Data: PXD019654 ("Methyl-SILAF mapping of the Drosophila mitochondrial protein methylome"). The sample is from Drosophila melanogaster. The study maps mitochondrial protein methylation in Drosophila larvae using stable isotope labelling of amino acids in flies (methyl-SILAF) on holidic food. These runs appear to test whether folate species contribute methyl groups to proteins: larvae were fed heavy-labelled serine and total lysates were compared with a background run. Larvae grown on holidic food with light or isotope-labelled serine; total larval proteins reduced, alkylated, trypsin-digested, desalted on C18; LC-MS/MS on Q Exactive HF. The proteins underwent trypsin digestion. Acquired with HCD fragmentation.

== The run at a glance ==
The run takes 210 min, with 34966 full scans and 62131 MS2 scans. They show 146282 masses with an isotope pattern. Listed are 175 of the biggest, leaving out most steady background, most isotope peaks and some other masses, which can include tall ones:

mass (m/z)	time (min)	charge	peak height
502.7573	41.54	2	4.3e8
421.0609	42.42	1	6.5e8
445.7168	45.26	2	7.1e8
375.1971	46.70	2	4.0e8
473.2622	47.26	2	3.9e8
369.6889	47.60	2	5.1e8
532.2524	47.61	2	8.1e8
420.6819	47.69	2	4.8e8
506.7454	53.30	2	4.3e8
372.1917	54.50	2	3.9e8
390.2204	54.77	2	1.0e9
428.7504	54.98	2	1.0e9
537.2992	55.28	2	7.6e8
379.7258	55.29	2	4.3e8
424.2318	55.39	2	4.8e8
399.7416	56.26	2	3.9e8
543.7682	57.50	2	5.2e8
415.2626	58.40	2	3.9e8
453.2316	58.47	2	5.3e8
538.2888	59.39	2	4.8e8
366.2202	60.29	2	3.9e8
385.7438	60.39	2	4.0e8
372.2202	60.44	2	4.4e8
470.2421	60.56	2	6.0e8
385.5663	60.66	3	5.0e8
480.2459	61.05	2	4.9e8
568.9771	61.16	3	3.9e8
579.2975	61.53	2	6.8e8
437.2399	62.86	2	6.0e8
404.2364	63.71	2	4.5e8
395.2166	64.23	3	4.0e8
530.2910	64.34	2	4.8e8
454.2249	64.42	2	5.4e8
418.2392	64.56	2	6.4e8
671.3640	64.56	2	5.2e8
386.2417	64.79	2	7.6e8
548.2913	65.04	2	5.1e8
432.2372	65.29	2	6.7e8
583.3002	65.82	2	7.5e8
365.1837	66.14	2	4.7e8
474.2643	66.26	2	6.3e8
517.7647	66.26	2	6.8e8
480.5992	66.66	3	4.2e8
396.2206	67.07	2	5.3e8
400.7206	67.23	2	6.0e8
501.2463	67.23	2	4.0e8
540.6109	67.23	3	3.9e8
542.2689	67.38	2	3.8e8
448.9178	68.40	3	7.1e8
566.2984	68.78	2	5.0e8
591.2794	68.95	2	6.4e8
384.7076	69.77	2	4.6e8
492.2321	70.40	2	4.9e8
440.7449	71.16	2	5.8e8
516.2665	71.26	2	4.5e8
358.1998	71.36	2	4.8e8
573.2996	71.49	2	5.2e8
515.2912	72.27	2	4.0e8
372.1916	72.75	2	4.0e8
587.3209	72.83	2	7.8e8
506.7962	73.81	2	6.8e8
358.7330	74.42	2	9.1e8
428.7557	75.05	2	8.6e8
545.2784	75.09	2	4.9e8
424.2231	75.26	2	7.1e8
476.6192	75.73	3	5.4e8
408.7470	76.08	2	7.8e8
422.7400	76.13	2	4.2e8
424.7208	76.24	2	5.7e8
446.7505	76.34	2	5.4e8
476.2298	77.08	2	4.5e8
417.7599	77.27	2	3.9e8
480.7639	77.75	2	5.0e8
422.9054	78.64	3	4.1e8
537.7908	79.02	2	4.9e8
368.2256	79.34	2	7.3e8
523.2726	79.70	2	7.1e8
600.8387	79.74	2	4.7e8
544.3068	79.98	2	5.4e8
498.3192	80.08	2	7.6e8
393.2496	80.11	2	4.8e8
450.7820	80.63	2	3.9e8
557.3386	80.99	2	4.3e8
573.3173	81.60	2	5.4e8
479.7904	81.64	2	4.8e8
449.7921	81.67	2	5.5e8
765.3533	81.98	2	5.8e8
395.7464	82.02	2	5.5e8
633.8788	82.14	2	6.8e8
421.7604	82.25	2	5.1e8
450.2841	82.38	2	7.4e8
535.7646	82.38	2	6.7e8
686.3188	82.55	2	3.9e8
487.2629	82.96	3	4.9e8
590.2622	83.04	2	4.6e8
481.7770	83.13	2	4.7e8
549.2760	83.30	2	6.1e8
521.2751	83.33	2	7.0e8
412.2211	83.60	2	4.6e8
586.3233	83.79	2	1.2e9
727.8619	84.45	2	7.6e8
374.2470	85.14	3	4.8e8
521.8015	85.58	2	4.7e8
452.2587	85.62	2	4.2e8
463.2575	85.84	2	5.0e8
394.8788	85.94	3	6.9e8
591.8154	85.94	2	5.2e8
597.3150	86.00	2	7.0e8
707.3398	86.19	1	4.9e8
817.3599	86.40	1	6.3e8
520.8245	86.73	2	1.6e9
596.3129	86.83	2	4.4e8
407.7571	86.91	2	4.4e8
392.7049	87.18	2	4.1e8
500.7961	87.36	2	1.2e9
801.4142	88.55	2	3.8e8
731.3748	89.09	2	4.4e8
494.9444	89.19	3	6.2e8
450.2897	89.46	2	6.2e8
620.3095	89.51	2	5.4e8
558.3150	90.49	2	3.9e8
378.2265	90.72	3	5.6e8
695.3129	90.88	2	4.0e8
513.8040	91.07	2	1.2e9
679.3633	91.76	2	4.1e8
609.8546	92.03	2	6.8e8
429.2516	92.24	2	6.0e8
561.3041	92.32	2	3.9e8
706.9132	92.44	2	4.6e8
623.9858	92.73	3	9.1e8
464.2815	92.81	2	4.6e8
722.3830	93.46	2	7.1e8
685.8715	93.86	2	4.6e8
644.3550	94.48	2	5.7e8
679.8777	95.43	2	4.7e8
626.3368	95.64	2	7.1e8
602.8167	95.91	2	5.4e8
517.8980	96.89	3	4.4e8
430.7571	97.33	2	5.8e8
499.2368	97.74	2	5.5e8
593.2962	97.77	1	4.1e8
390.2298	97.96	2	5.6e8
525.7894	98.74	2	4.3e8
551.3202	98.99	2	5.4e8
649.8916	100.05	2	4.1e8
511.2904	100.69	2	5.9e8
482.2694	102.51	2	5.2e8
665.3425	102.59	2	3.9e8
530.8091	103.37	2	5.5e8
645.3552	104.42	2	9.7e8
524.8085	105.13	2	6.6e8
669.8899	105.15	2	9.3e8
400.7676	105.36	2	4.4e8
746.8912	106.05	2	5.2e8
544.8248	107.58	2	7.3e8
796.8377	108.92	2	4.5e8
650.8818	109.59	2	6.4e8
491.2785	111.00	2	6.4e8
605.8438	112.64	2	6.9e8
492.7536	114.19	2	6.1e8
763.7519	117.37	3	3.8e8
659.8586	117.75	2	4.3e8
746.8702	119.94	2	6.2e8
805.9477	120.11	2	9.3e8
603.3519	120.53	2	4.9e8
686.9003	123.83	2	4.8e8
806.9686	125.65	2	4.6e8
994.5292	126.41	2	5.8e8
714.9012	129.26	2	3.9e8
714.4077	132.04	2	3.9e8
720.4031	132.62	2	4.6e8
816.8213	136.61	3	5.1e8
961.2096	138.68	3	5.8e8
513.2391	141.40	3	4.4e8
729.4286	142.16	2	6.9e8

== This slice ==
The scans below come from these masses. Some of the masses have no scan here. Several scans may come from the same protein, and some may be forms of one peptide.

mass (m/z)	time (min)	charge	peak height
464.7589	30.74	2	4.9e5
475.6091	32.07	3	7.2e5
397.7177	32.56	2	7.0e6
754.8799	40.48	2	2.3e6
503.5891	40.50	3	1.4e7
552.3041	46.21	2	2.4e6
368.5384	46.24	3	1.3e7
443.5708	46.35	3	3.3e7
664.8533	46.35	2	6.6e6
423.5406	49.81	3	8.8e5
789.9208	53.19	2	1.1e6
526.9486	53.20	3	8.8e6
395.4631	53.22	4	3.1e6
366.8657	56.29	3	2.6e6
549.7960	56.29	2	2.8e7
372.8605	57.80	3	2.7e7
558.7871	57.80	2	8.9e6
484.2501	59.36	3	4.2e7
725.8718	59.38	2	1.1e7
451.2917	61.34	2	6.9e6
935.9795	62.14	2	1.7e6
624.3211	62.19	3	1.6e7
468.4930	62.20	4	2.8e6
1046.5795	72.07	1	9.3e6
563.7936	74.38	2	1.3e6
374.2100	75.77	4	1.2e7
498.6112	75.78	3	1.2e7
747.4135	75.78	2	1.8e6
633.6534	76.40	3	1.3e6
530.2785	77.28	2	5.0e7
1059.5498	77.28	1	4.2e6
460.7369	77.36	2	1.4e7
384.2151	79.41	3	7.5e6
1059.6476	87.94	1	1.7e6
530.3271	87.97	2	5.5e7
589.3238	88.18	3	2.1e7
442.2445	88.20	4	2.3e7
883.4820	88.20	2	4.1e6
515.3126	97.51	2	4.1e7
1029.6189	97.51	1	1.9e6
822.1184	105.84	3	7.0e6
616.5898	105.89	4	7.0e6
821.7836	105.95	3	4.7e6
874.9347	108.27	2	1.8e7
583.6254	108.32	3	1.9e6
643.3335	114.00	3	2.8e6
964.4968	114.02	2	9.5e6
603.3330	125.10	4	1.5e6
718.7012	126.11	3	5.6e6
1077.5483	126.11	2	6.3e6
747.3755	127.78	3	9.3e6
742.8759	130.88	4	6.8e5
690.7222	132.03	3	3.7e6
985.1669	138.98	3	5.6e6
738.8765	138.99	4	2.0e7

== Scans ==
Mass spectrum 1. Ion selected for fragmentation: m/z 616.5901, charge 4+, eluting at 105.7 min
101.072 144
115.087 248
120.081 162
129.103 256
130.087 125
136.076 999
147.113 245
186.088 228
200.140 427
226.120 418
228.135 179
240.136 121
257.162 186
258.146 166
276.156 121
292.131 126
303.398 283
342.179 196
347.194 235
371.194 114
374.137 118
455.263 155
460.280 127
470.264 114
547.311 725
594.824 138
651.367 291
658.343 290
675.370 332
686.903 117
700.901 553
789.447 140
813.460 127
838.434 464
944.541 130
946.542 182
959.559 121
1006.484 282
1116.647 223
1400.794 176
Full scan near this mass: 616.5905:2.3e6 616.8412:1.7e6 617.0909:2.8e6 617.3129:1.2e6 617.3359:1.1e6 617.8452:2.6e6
Call: GGAVGILEKHPELVPQYQSLAEK
Reliability: almost certain
Identified fragments: y1 147.113; y2 276.156; y3 347.194; y4 460.280; y5 547.311; y6 675.370; y7 838.434; b3 186.088; b5 342.179; b6 455.263; b12++ 594.824; b13++ 651.367; b14 1400.794; b14++ 700.901; b16++ 813.460; y1-H2O 129.103; y1-NH3 130.087; y2-H2O 258.146; y6-NH3 658.343; b10-H2O 944.541; int. PQ 226.120; int. GAV 228.135; int. QY 292.131; Q immonium 101.072; Y immonium 136.076

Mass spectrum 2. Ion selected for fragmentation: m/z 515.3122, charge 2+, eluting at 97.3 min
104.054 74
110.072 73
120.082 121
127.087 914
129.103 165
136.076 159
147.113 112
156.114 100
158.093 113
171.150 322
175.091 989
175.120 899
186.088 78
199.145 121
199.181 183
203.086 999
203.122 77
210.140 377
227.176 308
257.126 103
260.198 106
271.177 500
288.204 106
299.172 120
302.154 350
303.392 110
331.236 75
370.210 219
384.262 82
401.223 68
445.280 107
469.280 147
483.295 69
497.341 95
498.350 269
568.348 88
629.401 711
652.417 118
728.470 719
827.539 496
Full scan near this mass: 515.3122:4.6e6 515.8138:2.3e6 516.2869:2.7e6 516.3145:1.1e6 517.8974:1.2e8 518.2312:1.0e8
Call: AMVVLANAIK
Reliability: almost certain
Identified fragments: y1 147.113; y2 260.198; y3 331.236; y4 445.280; y6 629.401; y7 728.470; y8 827.539; b2 203.086; b3 302.154; b4 401.223; y1-H2O 129.103; a2 175.091; int. AN-CO 158.093; int. VV-CO 171.150; int. AN 186.088; int. VV 199.145; int. ANA 257.126; int. LAN 299.172; int. LANA 370.210; M immonium 104.054

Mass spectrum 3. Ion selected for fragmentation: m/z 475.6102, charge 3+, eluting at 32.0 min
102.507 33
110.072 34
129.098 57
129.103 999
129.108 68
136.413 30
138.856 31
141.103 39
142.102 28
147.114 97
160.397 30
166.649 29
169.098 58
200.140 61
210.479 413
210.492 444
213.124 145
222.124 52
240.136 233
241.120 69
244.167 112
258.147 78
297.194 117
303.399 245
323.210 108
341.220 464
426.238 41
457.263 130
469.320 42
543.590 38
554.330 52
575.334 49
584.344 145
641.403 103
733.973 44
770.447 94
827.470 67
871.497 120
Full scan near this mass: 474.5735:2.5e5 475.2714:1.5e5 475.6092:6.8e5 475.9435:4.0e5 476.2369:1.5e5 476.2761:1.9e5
Call: KEPAKTETAKPPK
Reliability: almost certain
Identified fragments: y1 147.114; y2 244.167; y3 341.220; y4 469.320; y6 641.403; y7 770.447; y8 871.497; y11++ 584.344; b2 258.147; b4 426.238; b5 554.330; y1-H2O 129.103; y3-H2O 323.210; y11-H2O++ 575.334; b2-H2O 240.136; b2-NH3 241.120; b3-H2O++ 169.098; int. PAK 297.194

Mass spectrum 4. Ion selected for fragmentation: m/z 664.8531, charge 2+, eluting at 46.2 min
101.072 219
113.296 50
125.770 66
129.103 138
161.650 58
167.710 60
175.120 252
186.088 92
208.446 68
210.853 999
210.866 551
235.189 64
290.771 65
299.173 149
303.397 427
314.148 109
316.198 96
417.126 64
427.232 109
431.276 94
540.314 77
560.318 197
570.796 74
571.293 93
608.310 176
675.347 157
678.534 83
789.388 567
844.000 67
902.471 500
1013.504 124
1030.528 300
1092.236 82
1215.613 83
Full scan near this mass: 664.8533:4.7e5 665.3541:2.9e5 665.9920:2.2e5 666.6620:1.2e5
Call: IGQQLNDEQKR
Reliability: almost certain
Identified fragments: y1 175.120; y3 431.276; y4 560.318; y5 675.347; y6 789.388; y7 902.471; y8 1030.528; y10 1215.613; y10++ 608.310; b3 299.173; b4 427.232; b5 540.314; y8-NH3 1013.504; y9-H2O++ 570.796; y9-NH3++ 571.293; int. GQ 186.088; int. GQQ 314.148; Q immonium 101.072

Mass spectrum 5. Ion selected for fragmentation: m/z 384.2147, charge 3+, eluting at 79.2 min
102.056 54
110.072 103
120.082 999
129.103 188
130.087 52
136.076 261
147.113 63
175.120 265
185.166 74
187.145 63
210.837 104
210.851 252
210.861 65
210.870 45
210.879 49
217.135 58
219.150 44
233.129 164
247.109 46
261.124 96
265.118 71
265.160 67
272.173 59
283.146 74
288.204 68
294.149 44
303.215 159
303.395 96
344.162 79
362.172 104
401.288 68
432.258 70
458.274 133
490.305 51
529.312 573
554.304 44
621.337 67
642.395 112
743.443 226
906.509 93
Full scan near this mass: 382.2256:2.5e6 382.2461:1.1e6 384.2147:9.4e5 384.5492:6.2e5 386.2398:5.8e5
Call: FPYTIPEKR
Reliability: almost certain
Identified fragments: y1 175.120; y2 303.215; y3 432.258; y4 529.312; y4++ 265.160; y5 642.395; y6 743.443; y7 906.509; a2 217.135; int. PY-CO 233.129; int. YT-H2O 247.109; int. PY 261.124; int. YT 265.118; int. PYT-H2O 344.162; int. PYT 362.172; E immonium 102.056; F immonium 120.082; Y immonium 136.076

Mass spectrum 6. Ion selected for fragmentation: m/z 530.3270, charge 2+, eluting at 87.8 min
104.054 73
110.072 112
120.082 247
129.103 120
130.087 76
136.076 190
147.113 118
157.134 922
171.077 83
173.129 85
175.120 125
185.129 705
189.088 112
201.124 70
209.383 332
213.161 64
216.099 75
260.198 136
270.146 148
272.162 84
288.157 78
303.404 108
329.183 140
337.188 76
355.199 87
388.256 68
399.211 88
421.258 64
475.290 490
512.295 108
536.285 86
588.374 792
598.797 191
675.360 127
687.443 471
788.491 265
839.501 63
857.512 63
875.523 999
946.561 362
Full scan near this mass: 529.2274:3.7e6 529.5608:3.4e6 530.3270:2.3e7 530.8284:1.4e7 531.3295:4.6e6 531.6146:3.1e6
Call: LASTVISQLK
Reliability: almost certain
Identified fragments: y1 147.113; y2 260.198; y3 388.256; y4 475.290; y5 588.374; y6 687.443; y7 788.491; y8 875.523; y9 946.561; b2 185.129; b3 272.162; y1-H2O 129.103; y1-NH3 130.087; y8-H2O 857.512; b4-H2O 355.199; a2 157.134; int. ST-H2O 171.077; int. TV-CO 173.129; int. ST 189.088; int. TV 201.124; int. VI 213.161; int. SQ 216.099; int. STV-H2O 270.146; int. STV 288.157; int. ISQ 329.183

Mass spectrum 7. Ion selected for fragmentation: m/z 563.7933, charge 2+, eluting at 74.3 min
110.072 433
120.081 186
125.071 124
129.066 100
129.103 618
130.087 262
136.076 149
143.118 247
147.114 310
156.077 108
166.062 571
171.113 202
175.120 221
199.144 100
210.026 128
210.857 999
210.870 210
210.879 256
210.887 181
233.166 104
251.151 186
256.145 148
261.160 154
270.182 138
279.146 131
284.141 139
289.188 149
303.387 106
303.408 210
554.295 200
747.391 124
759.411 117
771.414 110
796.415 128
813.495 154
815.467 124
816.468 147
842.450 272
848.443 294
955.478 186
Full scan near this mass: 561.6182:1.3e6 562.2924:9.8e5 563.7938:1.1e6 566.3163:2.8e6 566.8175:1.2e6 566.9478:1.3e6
Call: (+27.99)-HLTTEIDAAK
Reliability: highly likely
Identified fragments: y1 147.114; y3 289.188; y7 747.391; y8 848.443; b1 166.062; b2 279.146; y1-H2O 129.103; y1-NH3 130.087; a2 251.151; H immonium 110.072

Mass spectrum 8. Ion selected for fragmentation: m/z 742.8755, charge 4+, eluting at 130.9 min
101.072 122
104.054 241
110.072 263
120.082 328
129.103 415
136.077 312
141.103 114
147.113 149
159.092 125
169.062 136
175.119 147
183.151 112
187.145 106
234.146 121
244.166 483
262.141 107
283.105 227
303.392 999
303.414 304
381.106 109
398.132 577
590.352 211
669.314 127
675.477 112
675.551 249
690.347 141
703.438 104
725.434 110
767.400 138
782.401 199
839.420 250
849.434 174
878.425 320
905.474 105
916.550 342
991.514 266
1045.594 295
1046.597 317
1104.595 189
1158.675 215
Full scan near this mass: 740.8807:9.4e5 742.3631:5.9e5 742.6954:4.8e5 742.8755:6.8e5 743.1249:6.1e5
Call: FAAHNQLGPM(+15.99)NVLWMHLISTGQEAASK isolated at M+1
Reliability: about even
Alternatives: FAAHNQLGPMNVLWM(+15.99)HLISTGQEAASK isolated at M+1 [less likely]; FAAHNQLGPMNVLW(+15.99)MHLISTGQEAASK isolated at M+1 [less likely]
These differ only in where the modification sits.
Identified fragments under the best match: y1 147.113; y2 234.146; y7 690.347; y9 878.425; y10 991.514; y11 1104.595; b6 669.314; b7 782.401; b8 839.420; y1-H2O 129.103; Q immonium 101.072; M immonium 104.054; H immonium 110.072; F immonium 120.082; W immonium 159.092

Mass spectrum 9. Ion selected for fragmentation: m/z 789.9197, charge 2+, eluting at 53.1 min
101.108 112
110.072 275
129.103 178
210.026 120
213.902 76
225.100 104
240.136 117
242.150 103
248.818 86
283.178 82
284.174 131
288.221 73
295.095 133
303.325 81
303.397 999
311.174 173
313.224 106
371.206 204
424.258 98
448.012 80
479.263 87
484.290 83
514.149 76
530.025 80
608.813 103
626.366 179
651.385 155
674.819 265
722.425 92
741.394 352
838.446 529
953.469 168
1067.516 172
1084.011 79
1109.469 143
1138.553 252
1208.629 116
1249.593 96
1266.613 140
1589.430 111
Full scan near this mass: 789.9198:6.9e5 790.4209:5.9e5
Call: KAIQANDPDAAISHK
Reliability: almost certain
Identified fragments: y2 284.174; y3 371.206; y4 484.290; y10 1067.516; y11 1138.553; y12 1266.613; b3 313.224; b6 626.366; b7 741.394; b8 838.446; b9 953.469; b12 1208.629; y1-H2O 129.103; y12-NH3 1249.593; b4-NH3 424.258; a1 101.108; int. SH 225.100; int. IQ 242.150; H immonium 110.072

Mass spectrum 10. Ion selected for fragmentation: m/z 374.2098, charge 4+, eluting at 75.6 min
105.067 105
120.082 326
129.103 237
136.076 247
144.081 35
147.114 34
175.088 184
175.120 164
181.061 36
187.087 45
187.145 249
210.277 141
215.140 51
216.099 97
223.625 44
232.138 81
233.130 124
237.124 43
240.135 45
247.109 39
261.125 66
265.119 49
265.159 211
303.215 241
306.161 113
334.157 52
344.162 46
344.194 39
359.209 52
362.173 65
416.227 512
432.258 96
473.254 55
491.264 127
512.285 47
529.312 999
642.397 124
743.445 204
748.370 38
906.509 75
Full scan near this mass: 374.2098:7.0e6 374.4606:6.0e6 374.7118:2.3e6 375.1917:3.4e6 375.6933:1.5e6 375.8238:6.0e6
Compared with scan 5, the neutral mass is about 343.19 Da heavier. The peaks in common include scan 5's y1, y2, y3, y4, y4++, y5, y6 and y7.
Call: SQKFPYTIPEKR
Reliability: almost certain
Identified fragments: y1 175.120; y2 303.215; y3 432.258; y4 529.312; y4++ 265.159; y5 642.397; y6 743.445; y7 906.509; b2 216.099; b3 344.194; b4 491.264; y4-NH3 512.285; b4-H2O 473.254; int. TI-CO 187.145; int. TI 215.140; int. PY-CO 233.130; int. YT-CO 237.124; int. YT-H2O 247.109; int. PY 261.125; int. YT 265.119; int. PYT-H2O 344.162; int. PYT 362.173; F immonium 120.082; Y immonium 136.076

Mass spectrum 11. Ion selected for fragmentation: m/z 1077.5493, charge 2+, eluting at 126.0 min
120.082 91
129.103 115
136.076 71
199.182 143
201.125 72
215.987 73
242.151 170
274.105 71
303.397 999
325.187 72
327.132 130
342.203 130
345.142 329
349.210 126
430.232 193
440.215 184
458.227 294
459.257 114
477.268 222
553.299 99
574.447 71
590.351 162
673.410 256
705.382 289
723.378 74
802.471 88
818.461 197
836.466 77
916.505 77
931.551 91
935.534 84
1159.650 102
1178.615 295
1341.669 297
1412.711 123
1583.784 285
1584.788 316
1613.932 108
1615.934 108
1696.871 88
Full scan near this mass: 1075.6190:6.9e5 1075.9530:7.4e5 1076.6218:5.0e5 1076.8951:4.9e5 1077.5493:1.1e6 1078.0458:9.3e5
Call: ISEGAIGNAYSC(+57.02)LIDIQTTK
Reliability: almost certain
Identified fragments: y3 349.210; y4 477.268; y5 590.351; y6 705.382; y7 818.461; y8 931.551; y10 1178.615; y11 1341.669; y12 1412.711; y14 1583.784; y15 1696.871; b2 201.125; b5 458.227; y1-H2O 129.103; y4-H2O 459.257; b5-H2O 440.215; b6-H2O 553.299; a5 430.232; int. IQ 242.151; int. SEG 274.105; int. LID 342.203; int. SEGA 345.142; Y immonium 136.076; y14 iso1 1584.788

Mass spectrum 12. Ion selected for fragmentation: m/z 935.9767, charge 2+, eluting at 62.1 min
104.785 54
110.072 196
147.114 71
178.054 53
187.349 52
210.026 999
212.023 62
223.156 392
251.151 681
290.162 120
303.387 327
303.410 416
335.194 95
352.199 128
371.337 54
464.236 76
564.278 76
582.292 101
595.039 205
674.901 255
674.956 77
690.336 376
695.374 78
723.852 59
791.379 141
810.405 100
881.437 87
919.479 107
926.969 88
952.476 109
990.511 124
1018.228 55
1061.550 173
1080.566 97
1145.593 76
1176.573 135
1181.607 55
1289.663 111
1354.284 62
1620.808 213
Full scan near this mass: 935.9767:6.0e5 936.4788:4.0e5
Call: HLTTEIDAAKTPEESTK
Reliability: almost certain
Identified fragments: y1 147.114; y3 335.194; y4 464.236; y6 690.336; y7 791.379; y8 919.479; y9 990.511; y10 1061.550; y11 1176.573; y12 1289.663; y15 1620.808; b2 251.151; b3 352.199; b5 582.292; b6 695.374; b7 810.405; b8 881.437; b9 952.476; b10 1080.566; b11 1181.607; b5-H2O 564.278; a2 223.156; p-H2O++ 926.969; H immonium 110.072

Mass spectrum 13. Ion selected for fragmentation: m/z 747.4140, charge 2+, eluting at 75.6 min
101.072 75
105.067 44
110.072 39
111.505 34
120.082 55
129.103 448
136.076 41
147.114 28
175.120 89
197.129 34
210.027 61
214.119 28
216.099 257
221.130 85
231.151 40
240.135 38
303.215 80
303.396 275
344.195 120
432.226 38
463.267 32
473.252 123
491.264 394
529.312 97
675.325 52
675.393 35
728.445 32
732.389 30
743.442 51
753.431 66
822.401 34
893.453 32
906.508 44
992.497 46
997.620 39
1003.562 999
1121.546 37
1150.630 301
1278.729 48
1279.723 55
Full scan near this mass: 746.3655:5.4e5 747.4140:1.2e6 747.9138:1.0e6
The same neutral mass as scan 10, at another charge and at about the same time. Shared peaks include scan 10's b2, b3, b4, y1, y2, y4, y6 and y7.
Call: SQKFPYTIPEKR
Reliability: almost certain
Identified fragments: y1 175.120; y2 303.215; y4 529.312; y6 743.442; y7 906.508; y8 1003.562; y9 1150.630; y10 1278.729; b2 216.099; b3 344.195; b4 491.264; b4-H2O 473.252; a4 463.267; Q immonium 101.072; F immonium 120.082; Y immonium 136.076; y10 iso1 1279.723

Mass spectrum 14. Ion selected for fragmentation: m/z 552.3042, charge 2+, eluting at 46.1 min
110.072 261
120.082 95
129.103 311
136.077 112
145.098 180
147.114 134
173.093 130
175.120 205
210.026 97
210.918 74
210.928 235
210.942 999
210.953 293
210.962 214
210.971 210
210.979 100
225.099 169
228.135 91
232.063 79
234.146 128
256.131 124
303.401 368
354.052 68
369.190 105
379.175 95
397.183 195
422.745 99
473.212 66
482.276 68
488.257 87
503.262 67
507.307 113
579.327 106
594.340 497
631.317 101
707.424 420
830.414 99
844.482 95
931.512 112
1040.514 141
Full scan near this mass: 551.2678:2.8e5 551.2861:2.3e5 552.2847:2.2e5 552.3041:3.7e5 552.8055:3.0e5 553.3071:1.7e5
Call: TASHLSGFRK
Reliability: almost certain
Identified fragments: y1 147.114; y4 507.307; y5 594.340; y6 707.424; y7 844.482; y7++ 422.745; y8 931.512; b2 173.093; b4 397.183; y1-H2O 129.103; b4-H2O 379.175; a2 145.098; a4 369.190; H immonium 110.072; F immonium 120.082

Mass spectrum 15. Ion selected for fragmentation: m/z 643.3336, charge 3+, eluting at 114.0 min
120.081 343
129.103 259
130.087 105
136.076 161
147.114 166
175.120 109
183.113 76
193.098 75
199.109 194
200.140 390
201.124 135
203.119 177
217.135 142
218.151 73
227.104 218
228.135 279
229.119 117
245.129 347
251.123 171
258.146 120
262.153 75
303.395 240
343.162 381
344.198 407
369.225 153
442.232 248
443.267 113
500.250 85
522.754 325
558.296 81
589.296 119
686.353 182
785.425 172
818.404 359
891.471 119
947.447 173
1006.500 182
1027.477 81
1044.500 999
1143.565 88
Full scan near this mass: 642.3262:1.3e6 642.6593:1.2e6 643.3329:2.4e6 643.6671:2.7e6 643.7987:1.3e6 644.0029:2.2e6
Call: NIDVPFVVPETQNEQAK
Reliability: almost certain
Identified fragments: y1 147.114; y2 218.151; y5 589.296; y7 818.404; y8 947.447; y9 1044.500; y9++ 522.754; y10 1143.565; b2 228.135; b3 343.162; b4 442.232; b6 686.353; b7 785.425; y1-H2O 129.103; y1-NH3 130.087; y2-NH3 201.124; y9-NH3 1027.477; a2 200.140; int. PE-CO 199.109; int. PF-CO 217.135; int. PE 227.104; int. ID 229.119; int. PF 245.129; int. VPF 344.198; int. VPFV 443.267; F immonium 120.081

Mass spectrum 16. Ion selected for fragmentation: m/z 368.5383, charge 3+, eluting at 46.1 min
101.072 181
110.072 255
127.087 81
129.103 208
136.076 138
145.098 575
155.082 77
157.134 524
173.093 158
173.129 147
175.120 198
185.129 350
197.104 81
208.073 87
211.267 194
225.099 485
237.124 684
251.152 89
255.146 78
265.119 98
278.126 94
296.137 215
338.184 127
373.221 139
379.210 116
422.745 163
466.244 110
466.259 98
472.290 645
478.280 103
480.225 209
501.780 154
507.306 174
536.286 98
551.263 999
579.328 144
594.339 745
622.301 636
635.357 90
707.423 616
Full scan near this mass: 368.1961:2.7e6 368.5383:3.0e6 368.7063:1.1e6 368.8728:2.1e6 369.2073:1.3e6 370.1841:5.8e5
The same neutral mass as scan 14, at another charge and at about the same time. The peaks in common include that scan's b2, y4, y5, y6 and y7++.
Call: TASHLSGFRK
Reliability: almost certain
Identified fragments: y4 507.306; y5 594.339; y6 707.423; y7++ 422.745; y8++ 466.259; y9++ 501.780; b2 173.093; y1-H2O 129.103; b2-H2O 155.082; a2 145.098; int. ASH-H2O 278.126; int. ASH 296.137; int. SHL 338.184; H immonium 110.072

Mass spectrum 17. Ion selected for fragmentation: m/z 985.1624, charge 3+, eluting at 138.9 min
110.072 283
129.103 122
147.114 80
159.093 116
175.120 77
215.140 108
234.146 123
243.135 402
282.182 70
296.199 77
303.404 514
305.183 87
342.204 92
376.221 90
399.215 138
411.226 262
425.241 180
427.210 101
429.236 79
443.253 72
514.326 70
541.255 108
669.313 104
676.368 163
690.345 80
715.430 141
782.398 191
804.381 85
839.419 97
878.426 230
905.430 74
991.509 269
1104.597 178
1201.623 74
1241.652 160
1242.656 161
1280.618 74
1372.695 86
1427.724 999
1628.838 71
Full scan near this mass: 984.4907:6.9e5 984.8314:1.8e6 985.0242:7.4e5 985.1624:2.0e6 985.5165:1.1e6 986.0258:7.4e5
Call: FAAHNQLGPMNVLWMHLISTGQEAASK isolated at M+2
Reliability: more likely than not
Alternatives: FAAHNQLGPMN(+0.98)VLWMHLISTGQEAASK isolated at M+1 [less likely]
A deamidated peptide is hard to tell from a heavier isotope of the unmodified one.
Identified fragments under the best match: y1 147.114; y2 234.146; y3 305.183; y4 376.221; y7 690.345; y9 878.426; y10 991.509; y11 1104.597; y12 1241.652; y13 1372.695; b4 427.210; b5 541.255; b6 669.313; b7 782.398; b8 839.419; b12 1280.618; y1-H2O 129.103; a4 399.215; H immonium 110.072; W immonium 159.093; y12 iso1 1242.656

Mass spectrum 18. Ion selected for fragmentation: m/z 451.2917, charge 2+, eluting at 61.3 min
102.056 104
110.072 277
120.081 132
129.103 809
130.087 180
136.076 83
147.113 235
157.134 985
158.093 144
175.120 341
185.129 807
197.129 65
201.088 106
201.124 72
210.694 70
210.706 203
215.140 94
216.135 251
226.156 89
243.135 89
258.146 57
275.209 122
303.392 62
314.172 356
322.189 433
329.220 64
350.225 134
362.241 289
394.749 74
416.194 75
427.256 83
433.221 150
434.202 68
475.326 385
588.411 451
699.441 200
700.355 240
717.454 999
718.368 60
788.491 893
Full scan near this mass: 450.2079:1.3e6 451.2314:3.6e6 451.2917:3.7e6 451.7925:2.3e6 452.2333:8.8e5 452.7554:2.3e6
Call: LAEILSKK
Reliability: almost certain
Identified fragments: y1 147.113; y2 275.209; y3 362.241; y4 475.326; y5 588.411; y6 717.454; y7 788.491; y7++ 394.749; b2 185.129; b3 314.172; b4 427.256; y1-H2O 129.103; y1-NH3 130.087; y6-H2O 699.441; y6-H2O++ 350.225; a2 157.134; int. AE 201.088; int. LS 201.124; int. EI-CO 215.140; int. SK 216.135; int. EI 243.135; int. LSK 329.220; E immonium 102.056

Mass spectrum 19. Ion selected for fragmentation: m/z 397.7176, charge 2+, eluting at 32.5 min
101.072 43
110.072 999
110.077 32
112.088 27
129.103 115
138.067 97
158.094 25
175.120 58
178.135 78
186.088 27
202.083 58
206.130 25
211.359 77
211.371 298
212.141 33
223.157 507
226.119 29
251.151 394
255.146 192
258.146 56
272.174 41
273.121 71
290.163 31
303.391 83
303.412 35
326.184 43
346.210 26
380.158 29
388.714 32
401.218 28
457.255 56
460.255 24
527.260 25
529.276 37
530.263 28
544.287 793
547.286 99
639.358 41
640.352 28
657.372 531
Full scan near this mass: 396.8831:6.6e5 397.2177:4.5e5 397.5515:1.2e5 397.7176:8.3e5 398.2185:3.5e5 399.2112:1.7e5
Call: HLSNAPR
Reliability: almost certain
Identified fragments: y1 175.120; y2 272.174; y4 457.255; y5 544.287; y6 657.372; b2 251.151; y1-NH3 158.094; y2-NH3 255.146; y3-NH3 326.184; y5-NH3 527.260; y6-H2O 639.358; a2 223.157; p-H2O++ 388.714; int. NA 186.088; int. SN 202.083; int. SNA 273.121; H immonium 110.072; R-NH3 immonium 112.088

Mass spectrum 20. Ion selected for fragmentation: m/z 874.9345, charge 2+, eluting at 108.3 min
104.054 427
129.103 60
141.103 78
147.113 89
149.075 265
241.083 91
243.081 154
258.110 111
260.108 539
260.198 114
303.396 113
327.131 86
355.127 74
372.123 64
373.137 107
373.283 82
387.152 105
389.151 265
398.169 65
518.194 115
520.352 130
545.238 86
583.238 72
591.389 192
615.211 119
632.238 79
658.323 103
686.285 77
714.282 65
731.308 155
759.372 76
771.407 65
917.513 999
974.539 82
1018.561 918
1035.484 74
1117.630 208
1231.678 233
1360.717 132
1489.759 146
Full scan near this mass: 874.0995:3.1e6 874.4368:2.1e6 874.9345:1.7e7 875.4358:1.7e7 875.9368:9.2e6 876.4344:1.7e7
Call: MQEENVTPNDAFLLK
Reliability: almost certain
Identified fragments: y1 147.113; y2 260.198; y3 373.283; y4 520.352; y5 591.389; y8 917.513; y9 1018.561; y10 1117.630; y11 1231.678; y12 1360.717; y13 1489.759; b2 260.108; b3 389.151; b4 518.194; b5 632.238; b6 731.308; y1-H2O 129.103; b2-NH3 243.081; b3-NH3 372.123; b5-NH3 615.211; b6-NH3 714.282; int. QE 258.110; int. PND 327.131; int. EEN-H2O 355.127; int. EEN 373.137; int. QEE 387.152; int. PNDA 398.169; int. PNDAF 545.238; int. PNDAFL 658.323; M immonium 104.054

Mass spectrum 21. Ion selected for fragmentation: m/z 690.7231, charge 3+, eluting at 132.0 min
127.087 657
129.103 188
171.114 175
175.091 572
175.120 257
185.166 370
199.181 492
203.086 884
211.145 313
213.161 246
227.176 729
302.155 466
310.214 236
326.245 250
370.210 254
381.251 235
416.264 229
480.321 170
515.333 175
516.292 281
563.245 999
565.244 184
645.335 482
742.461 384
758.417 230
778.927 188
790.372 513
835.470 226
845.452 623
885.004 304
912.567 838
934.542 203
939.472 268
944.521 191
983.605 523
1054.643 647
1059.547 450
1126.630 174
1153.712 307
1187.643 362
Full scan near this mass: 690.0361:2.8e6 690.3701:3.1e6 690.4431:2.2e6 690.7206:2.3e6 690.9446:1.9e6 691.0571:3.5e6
Against scan 2, the neutral mass is about 1040.54 Da heavier. Shared peaks include that scan's b2 and b3. Moved by the same mass: scan 2's y1 to 1187.643 (y10 here).
Call: AMVVLANAIKDVSLENINR
Reliability: almost certain
Identified fragments: y1 175.120; y4 516.292; y5 645.335; y6 758.417; y7 845.452; y8 944.521; y9 1059.547; y10 1187.643; y14++ 778.927; y15++ 835.470; y16++ 885.004; y17++ 934.542; b2 203.086; b3 302.155; b11 1126.630; a2 175.091; int. LANA 370.210
Probably co-isolated: LLVAAGLQVVGLAR, charge 2, m/z 690.44; its peaks: b2 227.176; b3 326.245; y4 416.264; y5 515.333; y7 742.461; y9 912.567; y10 983.605; y11 1054.643; y12 1153.712

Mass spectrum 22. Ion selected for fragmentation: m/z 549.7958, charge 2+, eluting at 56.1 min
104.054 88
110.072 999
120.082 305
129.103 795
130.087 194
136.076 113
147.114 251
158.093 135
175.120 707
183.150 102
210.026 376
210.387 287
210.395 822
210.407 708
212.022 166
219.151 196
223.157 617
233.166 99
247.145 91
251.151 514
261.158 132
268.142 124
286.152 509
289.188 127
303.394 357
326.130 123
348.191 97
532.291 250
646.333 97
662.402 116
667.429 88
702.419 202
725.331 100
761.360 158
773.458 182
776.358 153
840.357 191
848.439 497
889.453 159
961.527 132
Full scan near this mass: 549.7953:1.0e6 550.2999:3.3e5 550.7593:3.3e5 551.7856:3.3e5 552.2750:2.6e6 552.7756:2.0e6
Relative to scan 7, the neutral mass is about 28.00 Da lighter. Shared peaks include scan 7's y1, y3 and y8. Moved by the same mass: that scan's b2 to 251.151.
Call: HLTTEIDAAK
Reliability: almost certain
Identified fragments: y1 147.114; y3 289.188; y8 848.439; y9 961.527; b2 251.151; b6++ 348.191; y1-H2O 129.103; y1-NH3 130.087; a2 223.157; H immonium 110.072

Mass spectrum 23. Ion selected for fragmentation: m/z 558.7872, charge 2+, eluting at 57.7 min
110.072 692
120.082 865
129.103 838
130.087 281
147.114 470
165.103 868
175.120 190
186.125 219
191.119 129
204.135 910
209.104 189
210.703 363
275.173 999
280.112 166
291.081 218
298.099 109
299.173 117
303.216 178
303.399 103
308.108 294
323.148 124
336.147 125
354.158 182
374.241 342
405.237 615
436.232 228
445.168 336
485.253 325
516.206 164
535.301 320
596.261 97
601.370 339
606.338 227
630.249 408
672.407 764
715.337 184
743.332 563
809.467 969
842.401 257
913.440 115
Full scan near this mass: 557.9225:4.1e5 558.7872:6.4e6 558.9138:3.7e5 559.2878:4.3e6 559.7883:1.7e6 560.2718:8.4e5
Call: FC(+57.02)HANIVAGK
Reliability: almost certain
Identified fragments: y1 147.114; y2 204.135; y3 275.173; y4 374.241; y6 601.370; y7 672.407; y8 809.467; y8++ 405.237; y9++ 485.253; b2 308.108; b3 445.168; b4 516.206; b5 630.249; b6 743.332; b7 842.401; b8 913.440; y1-H2O 129.103; y1-NH3 130.087; y2-H2O 186.125; a2 280.112; a6 715.337; int. HA 209.104; int. C(+57.02)H 298.099; int. ANI 299.173; int. HAN 323.148; int. HANI 436.232; H immonium 110.072; F immonium 120.082

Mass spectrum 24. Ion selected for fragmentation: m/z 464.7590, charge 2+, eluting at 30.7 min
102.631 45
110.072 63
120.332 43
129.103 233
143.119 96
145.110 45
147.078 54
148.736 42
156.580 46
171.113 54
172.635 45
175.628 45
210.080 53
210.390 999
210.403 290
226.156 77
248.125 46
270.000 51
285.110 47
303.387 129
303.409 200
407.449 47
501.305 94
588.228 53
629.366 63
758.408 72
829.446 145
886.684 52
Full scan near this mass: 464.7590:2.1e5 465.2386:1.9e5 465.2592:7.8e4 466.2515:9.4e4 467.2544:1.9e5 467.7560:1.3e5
Call: VAEQPKEK
Reliability: almost certain
Identified fragments: y4 501.305; y5 629.366; y6 758.408; y7 829.446; b2 171.113; y1-H2O 129.103; a2 143.119

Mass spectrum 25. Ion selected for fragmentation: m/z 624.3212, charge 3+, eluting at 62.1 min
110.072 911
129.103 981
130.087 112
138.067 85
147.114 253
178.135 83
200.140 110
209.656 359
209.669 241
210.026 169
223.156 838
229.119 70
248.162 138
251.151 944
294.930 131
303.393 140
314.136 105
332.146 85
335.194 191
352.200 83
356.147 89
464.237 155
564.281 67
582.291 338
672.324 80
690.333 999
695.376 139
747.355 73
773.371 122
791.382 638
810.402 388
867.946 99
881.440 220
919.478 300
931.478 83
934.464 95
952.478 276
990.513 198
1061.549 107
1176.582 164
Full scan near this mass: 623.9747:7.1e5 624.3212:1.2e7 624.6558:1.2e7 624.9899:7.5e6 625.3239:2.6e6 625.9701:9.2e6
Same neutral mass as scan 12, in a different charge state and at about the same time. The peaks in common include scan 12's y3, y4, y6, y7, y8, y9, y10 and y11.
Call: HLTTEIDAAKTPEESTK
Reliability: almost certain
Identified fragments: y1 147.114; y2 248.162; y3 335.194; y4 464.237; y6 690.333; y7 791.382; y8 919.478; y9 990.513; y10 1061.549; y11 1176.582; b2 251.151; b3 352.200; b5 582.291; b6 695.376; b7 810.402; b8 881.440; b9 952.478; y1-H2O 129.103; y1-NH3 130.087; y6-H2O 672.324; y7-H2O 773.371; b5-H2O 564.281; b9-H2O 934.464; a2 223.156; int. AK 200.140; int. ID 229.119; int. TTE-H2O 314.136; int. TTE 332.146; int. PEE 356.147; H immonium 110.072

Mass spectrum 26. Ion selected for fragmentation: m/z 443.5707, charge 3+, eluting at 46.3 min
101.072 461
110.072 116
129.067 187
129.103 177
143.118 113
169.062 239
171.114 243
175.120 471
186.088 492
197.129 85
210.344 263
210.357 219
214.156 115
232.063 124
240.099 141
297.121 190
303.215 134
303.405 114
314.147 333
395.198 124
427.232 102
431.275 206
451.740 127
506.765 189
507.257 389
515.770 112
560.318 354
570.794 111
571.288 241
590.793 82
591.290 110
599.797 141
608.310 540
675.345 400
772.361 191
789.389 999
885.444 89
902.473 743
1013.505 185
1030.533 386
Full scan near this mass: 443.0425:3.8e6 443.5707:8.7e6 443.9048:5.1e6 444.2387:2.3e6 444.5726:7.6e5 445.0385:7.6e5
The same neutral mass as scan 4, at another charge and at about the same time. The peaks in common include scan 4's y1, y3, y4, y5, y6, y7, y8 and y10++.
Call: IGQQLNDEQKR
Reliability: almost certain
Identified fragments: y1 175.120; y2 303.215; y3 431.275; y4 560.318; y5 675.345; y6 789.389; y6++ 395.198; y7 902.473; y7++ 451.740; y8 1030.533; y8++ 515.770; y10++ 608.310; b2 171.114; b4 427.232; y6-NH3 772.361; y7-NH3 885.444; y8-NH3 1013.505; y8-H2O++ 506.765; y8-NH3++ 507.257; y9-H2O++ 570.794; y9-NH3++ 571.288; y10-NH3++ 599.797; a2 143.118; int. GQ 186.088; int. GQQ 314.147; Q immonium 101.072

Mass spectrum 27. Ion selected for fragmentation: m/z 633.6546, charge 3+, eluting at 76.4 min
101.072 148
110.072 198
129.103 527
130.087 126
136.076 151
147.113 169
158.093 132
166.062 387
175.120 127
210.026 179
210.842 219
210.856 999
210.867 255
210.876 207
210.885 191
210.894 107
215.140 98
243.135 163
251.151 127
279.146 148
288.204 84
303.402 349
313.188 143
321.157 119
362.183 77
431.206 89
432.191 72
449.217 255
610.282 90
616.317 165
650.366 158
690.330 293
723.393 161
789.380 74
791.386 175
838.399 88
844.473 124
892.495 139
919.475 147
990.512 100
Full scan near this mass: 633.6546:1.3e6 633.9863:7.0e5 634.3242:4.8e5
Relative to scan 25, this peptide measures about 28.00 Da heavier. The peaks in common include scan 25's y1, y6, y7, y8 and y9. Moved by the same mass: scan 25's b2 to 279.146, b5 to 610.282, b7 to 838.399.
Call: (+27.99)-HLTTEIDAAKTPEESTK
Reliability: highly likely
Identified fragments: y1 147.113; y6 690.330; y7 791.386; y8 919.475; y9 990.512; b1 166.062; b2 279.146; b5 610.282; b6++ 362.183; b7 838.399; y1-H2O 129.103; y1-NH3 130.087; a2 251.151; H immonium 110.072

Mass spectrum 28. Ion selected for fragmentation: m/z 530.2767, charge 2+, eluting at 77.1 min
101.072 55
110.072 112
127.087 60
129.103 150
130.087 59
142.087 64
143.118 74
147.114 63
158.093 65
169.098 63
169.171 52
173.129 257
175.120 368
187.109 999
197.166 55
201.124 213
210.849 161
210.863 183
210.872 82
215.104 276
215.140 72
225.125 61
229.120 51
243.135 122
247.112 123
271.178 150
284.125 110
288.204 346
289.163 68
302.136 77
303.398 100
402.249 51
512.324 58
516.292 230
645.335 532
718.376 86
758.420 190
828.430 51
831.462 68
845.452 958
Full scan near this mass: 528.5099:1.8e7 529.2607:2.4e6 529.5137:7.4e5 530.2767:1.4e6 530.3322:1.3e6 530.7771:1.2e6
Against scan 21, this peptide measures about 1010.61 Da lighter. The peaks in common include scan 21's y1, y4, y5, y6 and y7.
Call: DVSLENINR
Reliability: almost certain
Identified fragments: y1 175.120; y2 289.163; y3 402.249; y4 516.292; y5 645.335; y6 758.420; y7 845.452; b2 215.104; b3 302.136; y1-NH3 158.093; y7-NH3 828.430; b3-H2O 284.125; a2 187.109; int. SL-CO 173.129; int. SL 201.124; int. LE-CO 215.140; int. LE-H2O 225.125; int. LE 243.135

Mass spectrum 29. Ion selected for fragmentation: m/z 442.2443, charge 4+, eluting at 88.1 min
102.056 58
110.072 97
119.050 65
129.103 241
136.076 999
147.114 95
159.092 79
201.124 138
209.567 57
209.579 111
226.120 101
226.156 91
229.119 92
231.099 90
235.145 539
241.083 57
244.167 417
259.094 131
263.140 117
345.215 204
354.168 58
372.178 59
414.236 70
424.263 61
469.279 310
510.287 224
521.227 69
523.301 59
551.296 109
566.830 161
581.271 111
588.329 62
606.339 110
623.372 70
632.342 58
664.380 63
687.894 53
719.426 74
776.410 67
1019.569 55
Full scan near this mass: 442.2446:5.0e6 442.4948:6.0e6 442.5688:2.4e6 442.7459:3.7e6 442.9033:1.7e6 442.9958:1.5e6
Call: YVEELLGDKLHPQPK
Reliability: almost certain
Identified fragments: y1 147.114; y2 244.167; y4 469.279; y4++ 235.145; y5 606.339; y6 719.426; y7++ 424.263; y9 1019.569; y9++ 510.287; y10++ 566.830; y11++ 623.372; y12++ 687.894; b2 263.140; b4 521.227; y1-H2O 129.103; y2-H2O 226.156; int. VE-CO 201.124; int. PQ 226.120; int. VE 229.119; int. EE-CO 231.099; int. EE-H2O 241.083; int. EE 259.094; int. EEL-H2O 354.168; int. EEL 372.178; int. LGDK 414.236; E immonium 102.056; H immonium 110.072; Y immonium 136.076

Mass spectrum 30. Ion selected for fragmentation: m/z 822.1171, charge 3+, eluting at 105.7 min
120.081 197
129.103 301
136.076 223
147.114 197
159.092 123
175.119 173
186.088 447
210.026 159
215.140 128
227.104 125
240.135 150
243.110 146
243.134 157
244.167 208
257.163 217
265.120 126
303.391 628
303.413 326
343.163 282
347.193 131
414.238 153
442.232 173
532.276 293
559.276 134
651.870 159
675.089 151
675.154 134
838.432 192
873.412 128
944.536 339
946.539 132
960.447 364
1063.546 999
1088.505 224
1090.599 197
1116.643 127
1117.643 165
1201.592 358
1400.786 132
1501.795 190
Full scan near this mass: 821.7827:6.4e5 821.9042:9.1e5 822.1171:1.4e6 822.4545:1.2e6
Call: GGAVGILEKHPELVPQYQSLAEK isolated at M+1
Reliability: highly likely
Identified fragments: y1 147.114; y3 347.193; y7 838.432; y9 1063.546; y9++ 532.276; y13 1501.795; b3 186.088; b14 1400.786; y1-H2O 129.103; b10-H2O 944.536; Y immonium 136.076

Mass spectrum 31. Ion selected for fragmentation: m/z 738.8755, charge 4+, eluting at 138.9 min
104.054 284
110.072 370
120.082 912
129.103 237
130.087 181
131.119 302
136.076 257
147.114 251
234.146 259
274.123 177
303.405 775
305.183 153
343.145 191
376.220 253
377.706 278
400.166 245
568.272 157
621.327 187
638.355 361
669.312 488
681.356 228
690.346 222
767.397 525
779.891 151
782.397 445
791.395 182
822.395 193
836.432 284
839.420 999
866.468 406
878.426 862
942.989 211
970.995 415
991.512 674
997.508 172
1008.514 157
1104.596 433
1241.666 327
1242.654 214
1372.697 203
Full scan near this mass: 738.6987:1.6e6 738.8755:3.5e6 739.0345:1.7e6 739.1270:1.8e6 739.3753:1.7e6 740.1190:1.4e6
Call: FAAHNQLGPMNVLWMHLISTGQEAASK isolated at M+1
Reliability: almost certain
Identified fragments: y1 147.114; y2 234.146; y3 305.183; y4 376.220; y7 690.346; y8 791.395; y9 878.426; y10 991.512; y11 1104.596; y12 1241.666; y12++ 621.327; y13 1372.697; y14++ 779.891; y15++ 836.432; y17++ 942.989; y18++ 1008.514; b6 669.312; b7 782.397; b8 839.420; y1-H2O 129.103; y1-NH3 130.087; b8-NH3 822.395; int. PMN 343.145; int. GPMN 400.166; int. LWMH 568.272; M immonium 104.054; H immonium 110.072; F immonium 120.082

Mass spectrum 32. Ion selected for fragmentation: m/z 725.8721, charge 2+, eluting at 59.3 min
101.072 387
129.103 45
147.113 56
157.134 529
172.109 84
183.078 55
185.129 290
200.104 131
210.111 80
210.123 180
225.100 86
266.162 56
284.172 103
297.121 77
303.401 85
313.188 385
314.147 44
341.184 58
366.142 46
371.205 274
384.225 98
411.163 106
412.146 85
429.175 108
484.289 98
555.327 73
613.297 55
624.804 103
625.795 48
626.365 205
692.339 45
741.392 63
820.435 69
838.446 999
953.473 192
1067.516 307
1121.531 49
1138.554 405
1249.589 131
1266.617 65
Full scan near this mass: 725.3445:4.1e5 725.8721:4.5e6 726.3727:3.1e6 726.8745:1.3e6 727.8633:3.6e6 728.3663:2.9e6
Compared with scan 9, this peptide measures about 128.10 Da lighter. The peaks in common include that scan's y2, y3, y4, y10, y11 and y12. Shifted by that mass: scan 9's b3 to 185.129 (b2 here), b7 to 613.297 (b6 here).
Call: AIQANDPDAAISHK
Reliability: almost certain
Identified fragments: y1 147.113; y2 284.172; y3 371.205; y4 484.289; y5 555.327; y6 626.365; y7 741.392; y8 838.446; y9 953.473; y10 1067.516; y11 1138.554; y12 1266.617; b2 185.129; b3 313.188; b4 384.225; b6 613.297; y1-H2O 129.103; y2-H2O 266.162; y8-H2O 820.435; y11-NH3 1121.531; y12-NH3 1249.589; y12-H2O++ 624.804; b7-H2O 692.339; a2 157.134; int. QA-CO 172.109; int. QA 200.104; int. SH 225.100; int. QAN 314.147; int. QAND 429.175; Q immonium 101.072

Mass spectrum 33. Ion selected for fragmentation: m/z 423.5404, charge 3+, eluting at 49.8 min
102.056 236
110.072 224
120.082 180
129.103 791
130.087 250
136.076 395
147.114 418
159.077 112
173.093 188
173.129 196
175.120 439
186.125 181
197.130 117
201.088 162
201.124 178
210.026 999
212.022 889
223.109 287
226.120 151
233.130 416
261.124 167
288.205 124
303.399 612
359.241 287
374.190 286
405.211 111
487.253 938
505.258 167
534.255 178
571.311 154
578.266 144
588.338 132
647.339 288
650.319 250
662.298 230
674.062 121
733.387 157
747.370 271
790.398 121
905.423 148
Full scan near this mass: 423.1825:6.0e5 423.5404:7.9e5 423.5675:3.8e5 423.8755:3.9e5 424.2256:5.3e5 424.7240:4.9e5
Call: LSYDKADEAEK
Reliability: almost certain
Identified fragments: y1 147.114; y6 662.298; y7 790.398; y8 905.423; y10++ 578.266; b2 201.124; y1-H2O 129.103; y1-NH3 130.087; a2 173.129; E immonium 102.056; Y immonium 136.076

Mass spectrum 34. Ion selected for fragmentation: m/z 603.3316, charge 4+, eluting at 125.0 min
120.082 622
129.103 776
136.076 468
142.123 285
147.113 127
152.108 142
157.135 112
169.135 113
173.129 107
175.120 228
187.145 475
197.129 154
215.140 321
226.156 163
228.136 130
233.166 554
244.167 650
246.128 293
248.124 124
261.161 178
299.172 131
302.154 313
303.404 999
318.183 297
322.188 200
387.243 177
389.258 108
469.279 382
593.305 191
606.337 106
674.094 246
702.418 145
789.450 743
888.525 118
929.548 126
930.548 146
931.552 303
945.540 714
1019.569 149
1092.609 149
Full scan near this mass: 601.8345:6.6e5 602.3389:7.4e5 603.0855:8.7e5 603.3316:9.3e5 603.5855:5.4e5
Call: LTEATKYVEELLGDKLHPQPK isolated at M+1
Reliability: highly likely
Identified fragments: y1 147.113; y2 244.167; y4 469.279; y5 606.337; y9 1019.569; b2 215.140; y1-H2O 129.103; y2-H2O 226.156; b2-H2O 197.129; a2 187.145; Y immonium 136.076

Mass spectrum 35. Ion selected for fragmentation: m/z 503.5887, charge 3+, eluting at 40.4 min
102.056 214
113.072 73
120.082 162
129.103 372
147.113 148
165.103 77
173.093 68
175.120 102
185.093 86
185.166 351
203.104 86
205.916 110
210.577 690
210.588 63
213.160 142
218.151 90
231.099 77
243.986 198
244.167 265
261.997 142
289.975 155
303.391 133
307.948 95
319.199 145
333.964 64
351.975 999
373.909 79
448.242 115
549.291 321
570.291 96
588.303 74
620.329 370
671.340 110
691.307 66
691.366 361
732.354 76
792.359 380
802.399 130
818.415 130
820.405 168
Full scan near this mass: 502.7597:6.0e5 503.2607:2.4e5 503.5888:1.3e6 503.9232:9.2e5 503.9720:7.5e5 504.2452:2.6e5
Call: AKDATTTEAATETAK
Reliability: almost certain
Identified fragments: y1 147.113; y2 218.151; y3 319.199; y4 448.242; y5 549.291; y6 620.329; y7 691.366; y8 820.405; b6 588.303; y1-H2O 129.103; y8-H2O 802.399; b4-NH3++ 185.093; b6-H2O 570.291; b7-H2O 671.340; E immonium 102.056

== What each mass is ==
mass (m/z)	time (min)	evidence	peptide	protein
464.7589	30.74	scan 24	VAEQPKEK	bsf
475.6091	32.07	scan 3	KEPAKTETAKPPK	bsf
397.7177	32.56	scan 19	HLSNAPR	bsf
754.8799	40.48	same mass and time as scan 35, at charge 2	AKDATTTEAATETAK	bsf
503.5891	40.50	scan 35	AKDATTTEAATETAK	bsf
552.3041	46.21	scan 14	TASHLSGFRK	bsf
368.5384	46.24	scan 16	TASHLSGFRK	bsf
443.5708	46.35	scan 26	IGQQLNDEQKR	bsf
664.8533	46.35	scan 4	IGQQLNDEQKR	bsf
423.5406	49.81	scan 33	LSYDKADEAEK	bsf
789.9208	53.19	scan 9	KAIQANDPDAAISHK	bsf
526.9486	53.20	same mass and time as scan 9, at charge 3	KAIQANDPDAAISHK	bsf
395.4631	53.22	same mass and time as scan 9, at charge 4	KAIQANDPDAAISHK	bsf
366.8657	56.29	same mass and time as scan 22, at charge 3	HLTTEIDAAK	bsf
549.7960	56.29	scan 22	HLTTEIDAAK	bsf
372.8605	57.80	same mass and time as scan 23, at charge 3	FC(+57.02)HANIVAGK	bsf
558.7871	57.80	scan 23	FC(+57.02)HANIVAGK	bsf
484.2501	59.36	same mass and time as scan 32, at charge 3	AIQANDPDAAISHK	bsf
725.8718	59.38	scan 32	AIQANDPDAAISHK	bsf
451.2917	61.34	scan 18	LAEILSKK	bsf
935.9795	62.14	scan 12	HLTTEIDAAKTPEESTK	bsf
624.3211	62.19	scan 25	HLTTEIDAAKTPEESTK	bsf
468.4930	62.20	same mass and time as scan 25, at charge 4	HLTTEIDAAKTPEESTK	bsf
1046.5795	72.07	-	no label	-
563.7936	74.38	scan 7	(+27.99)-HLTTEIDAAK	bsf
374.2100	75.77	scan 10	SQKFPYTIPEKR	bsf
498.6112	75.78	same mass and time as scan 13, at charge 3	SQKFPYTIPEKR	bsf
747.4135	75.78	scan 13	SQKFPYTIPEKR	bsf
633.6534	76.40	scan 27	(+27.99)-HLTTEIDAAKTPEESTK	bsf
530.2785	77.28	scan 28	DVSLENINR	bsf
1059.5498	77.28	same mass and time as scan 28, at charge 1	DVSLENINR	bsf
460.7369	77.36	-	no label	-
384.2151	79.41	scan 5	FPYTIPEKR	bsf
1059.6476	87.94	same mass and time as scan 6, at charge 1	LASTVISQLK	bsf
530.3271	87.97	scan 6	LASTVISQLK	bsf
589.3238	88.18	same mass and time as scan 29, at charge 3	YVEELLGDKLHPQPK	bsf
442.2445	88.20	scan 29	YVEELLGDKLHPQPK	bsf
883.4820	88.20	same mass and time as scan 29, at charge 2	YVEELLGDKLHPQPK	bsf
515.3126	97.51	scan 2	AMVVLANAIK	bsf
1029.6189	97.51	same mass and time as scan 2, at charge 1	AMVVLANAIK	bsf
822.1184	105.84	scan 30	GGAVGILEKHPELVPQYQSLAEK isolated at M+1	bsf
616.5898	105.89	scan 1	GGAVGILEKHPELVPQYQSLAEK	bsf
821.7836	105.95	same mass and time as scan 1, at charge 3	GGAVGILEKHPELVPQYQSLAEK	bsf
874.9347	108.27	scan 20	MQEENVTPNDAFLLK	bsf
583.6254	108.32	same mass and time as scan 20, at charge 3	MQEENVTPNDAFLLK	bsf
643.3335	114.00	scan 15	NIDVPFVVPETQNEQAK	bsf
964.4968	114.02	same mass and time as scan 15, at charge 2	NIDVPFVVPETQNEQAK	bsf
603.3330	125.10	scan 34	LTEATKYVEELLGDKLHPQPK isolated at M+1	bsf
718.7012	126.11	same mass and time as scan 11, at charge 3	ISEGAIGNAYSC(+57.02)LIDIQTTK	bsf
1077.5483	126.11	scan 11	ISEGAIGNAYSC(+57.02)LIDIQTTK	bsf
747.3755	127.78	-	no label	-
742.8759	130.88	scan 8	FAAHNQLGPM(+15.99)NVLWMHLISTGQEAASK isolated at M+1 (site uncertain)	bsf
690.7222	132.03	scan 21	AMVVLANAIKDVSLENINR	bsf
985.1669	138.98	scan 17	FAAHNQLGPMNVLWMHLISTGQEAASK isolated at M+2 (uncertain)	bsf
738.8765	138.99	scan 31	FAAHNQLGPMNVLWMHLISTGQEAASK isolated at M+1	bsf

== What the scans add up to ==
- Scans 1, 2, 3, 4, 5, 6, 7, 8, 9, 10, 11, 12, 13, 14, 15, 16, 17, 18, 19, 20, 21, 22, 23, 24, 25, 26, 27, 28, 29, 30, 31, 32, 33, 34 and 35: 26 peptides of Leucine-rich PPR motif-containing protein, mitochondrial (bsf, Q9VJ86). These scans cover residues 966-976, 984-1023, 1029-1051, 1055-1091, 1118-1138, 1159-1169, 1177-1186, 1193-1209, 1217-1266, 1272-1278, 1296-1305, 1309-1328, 1334-1352 and 1366-1377 of its 1412 residues.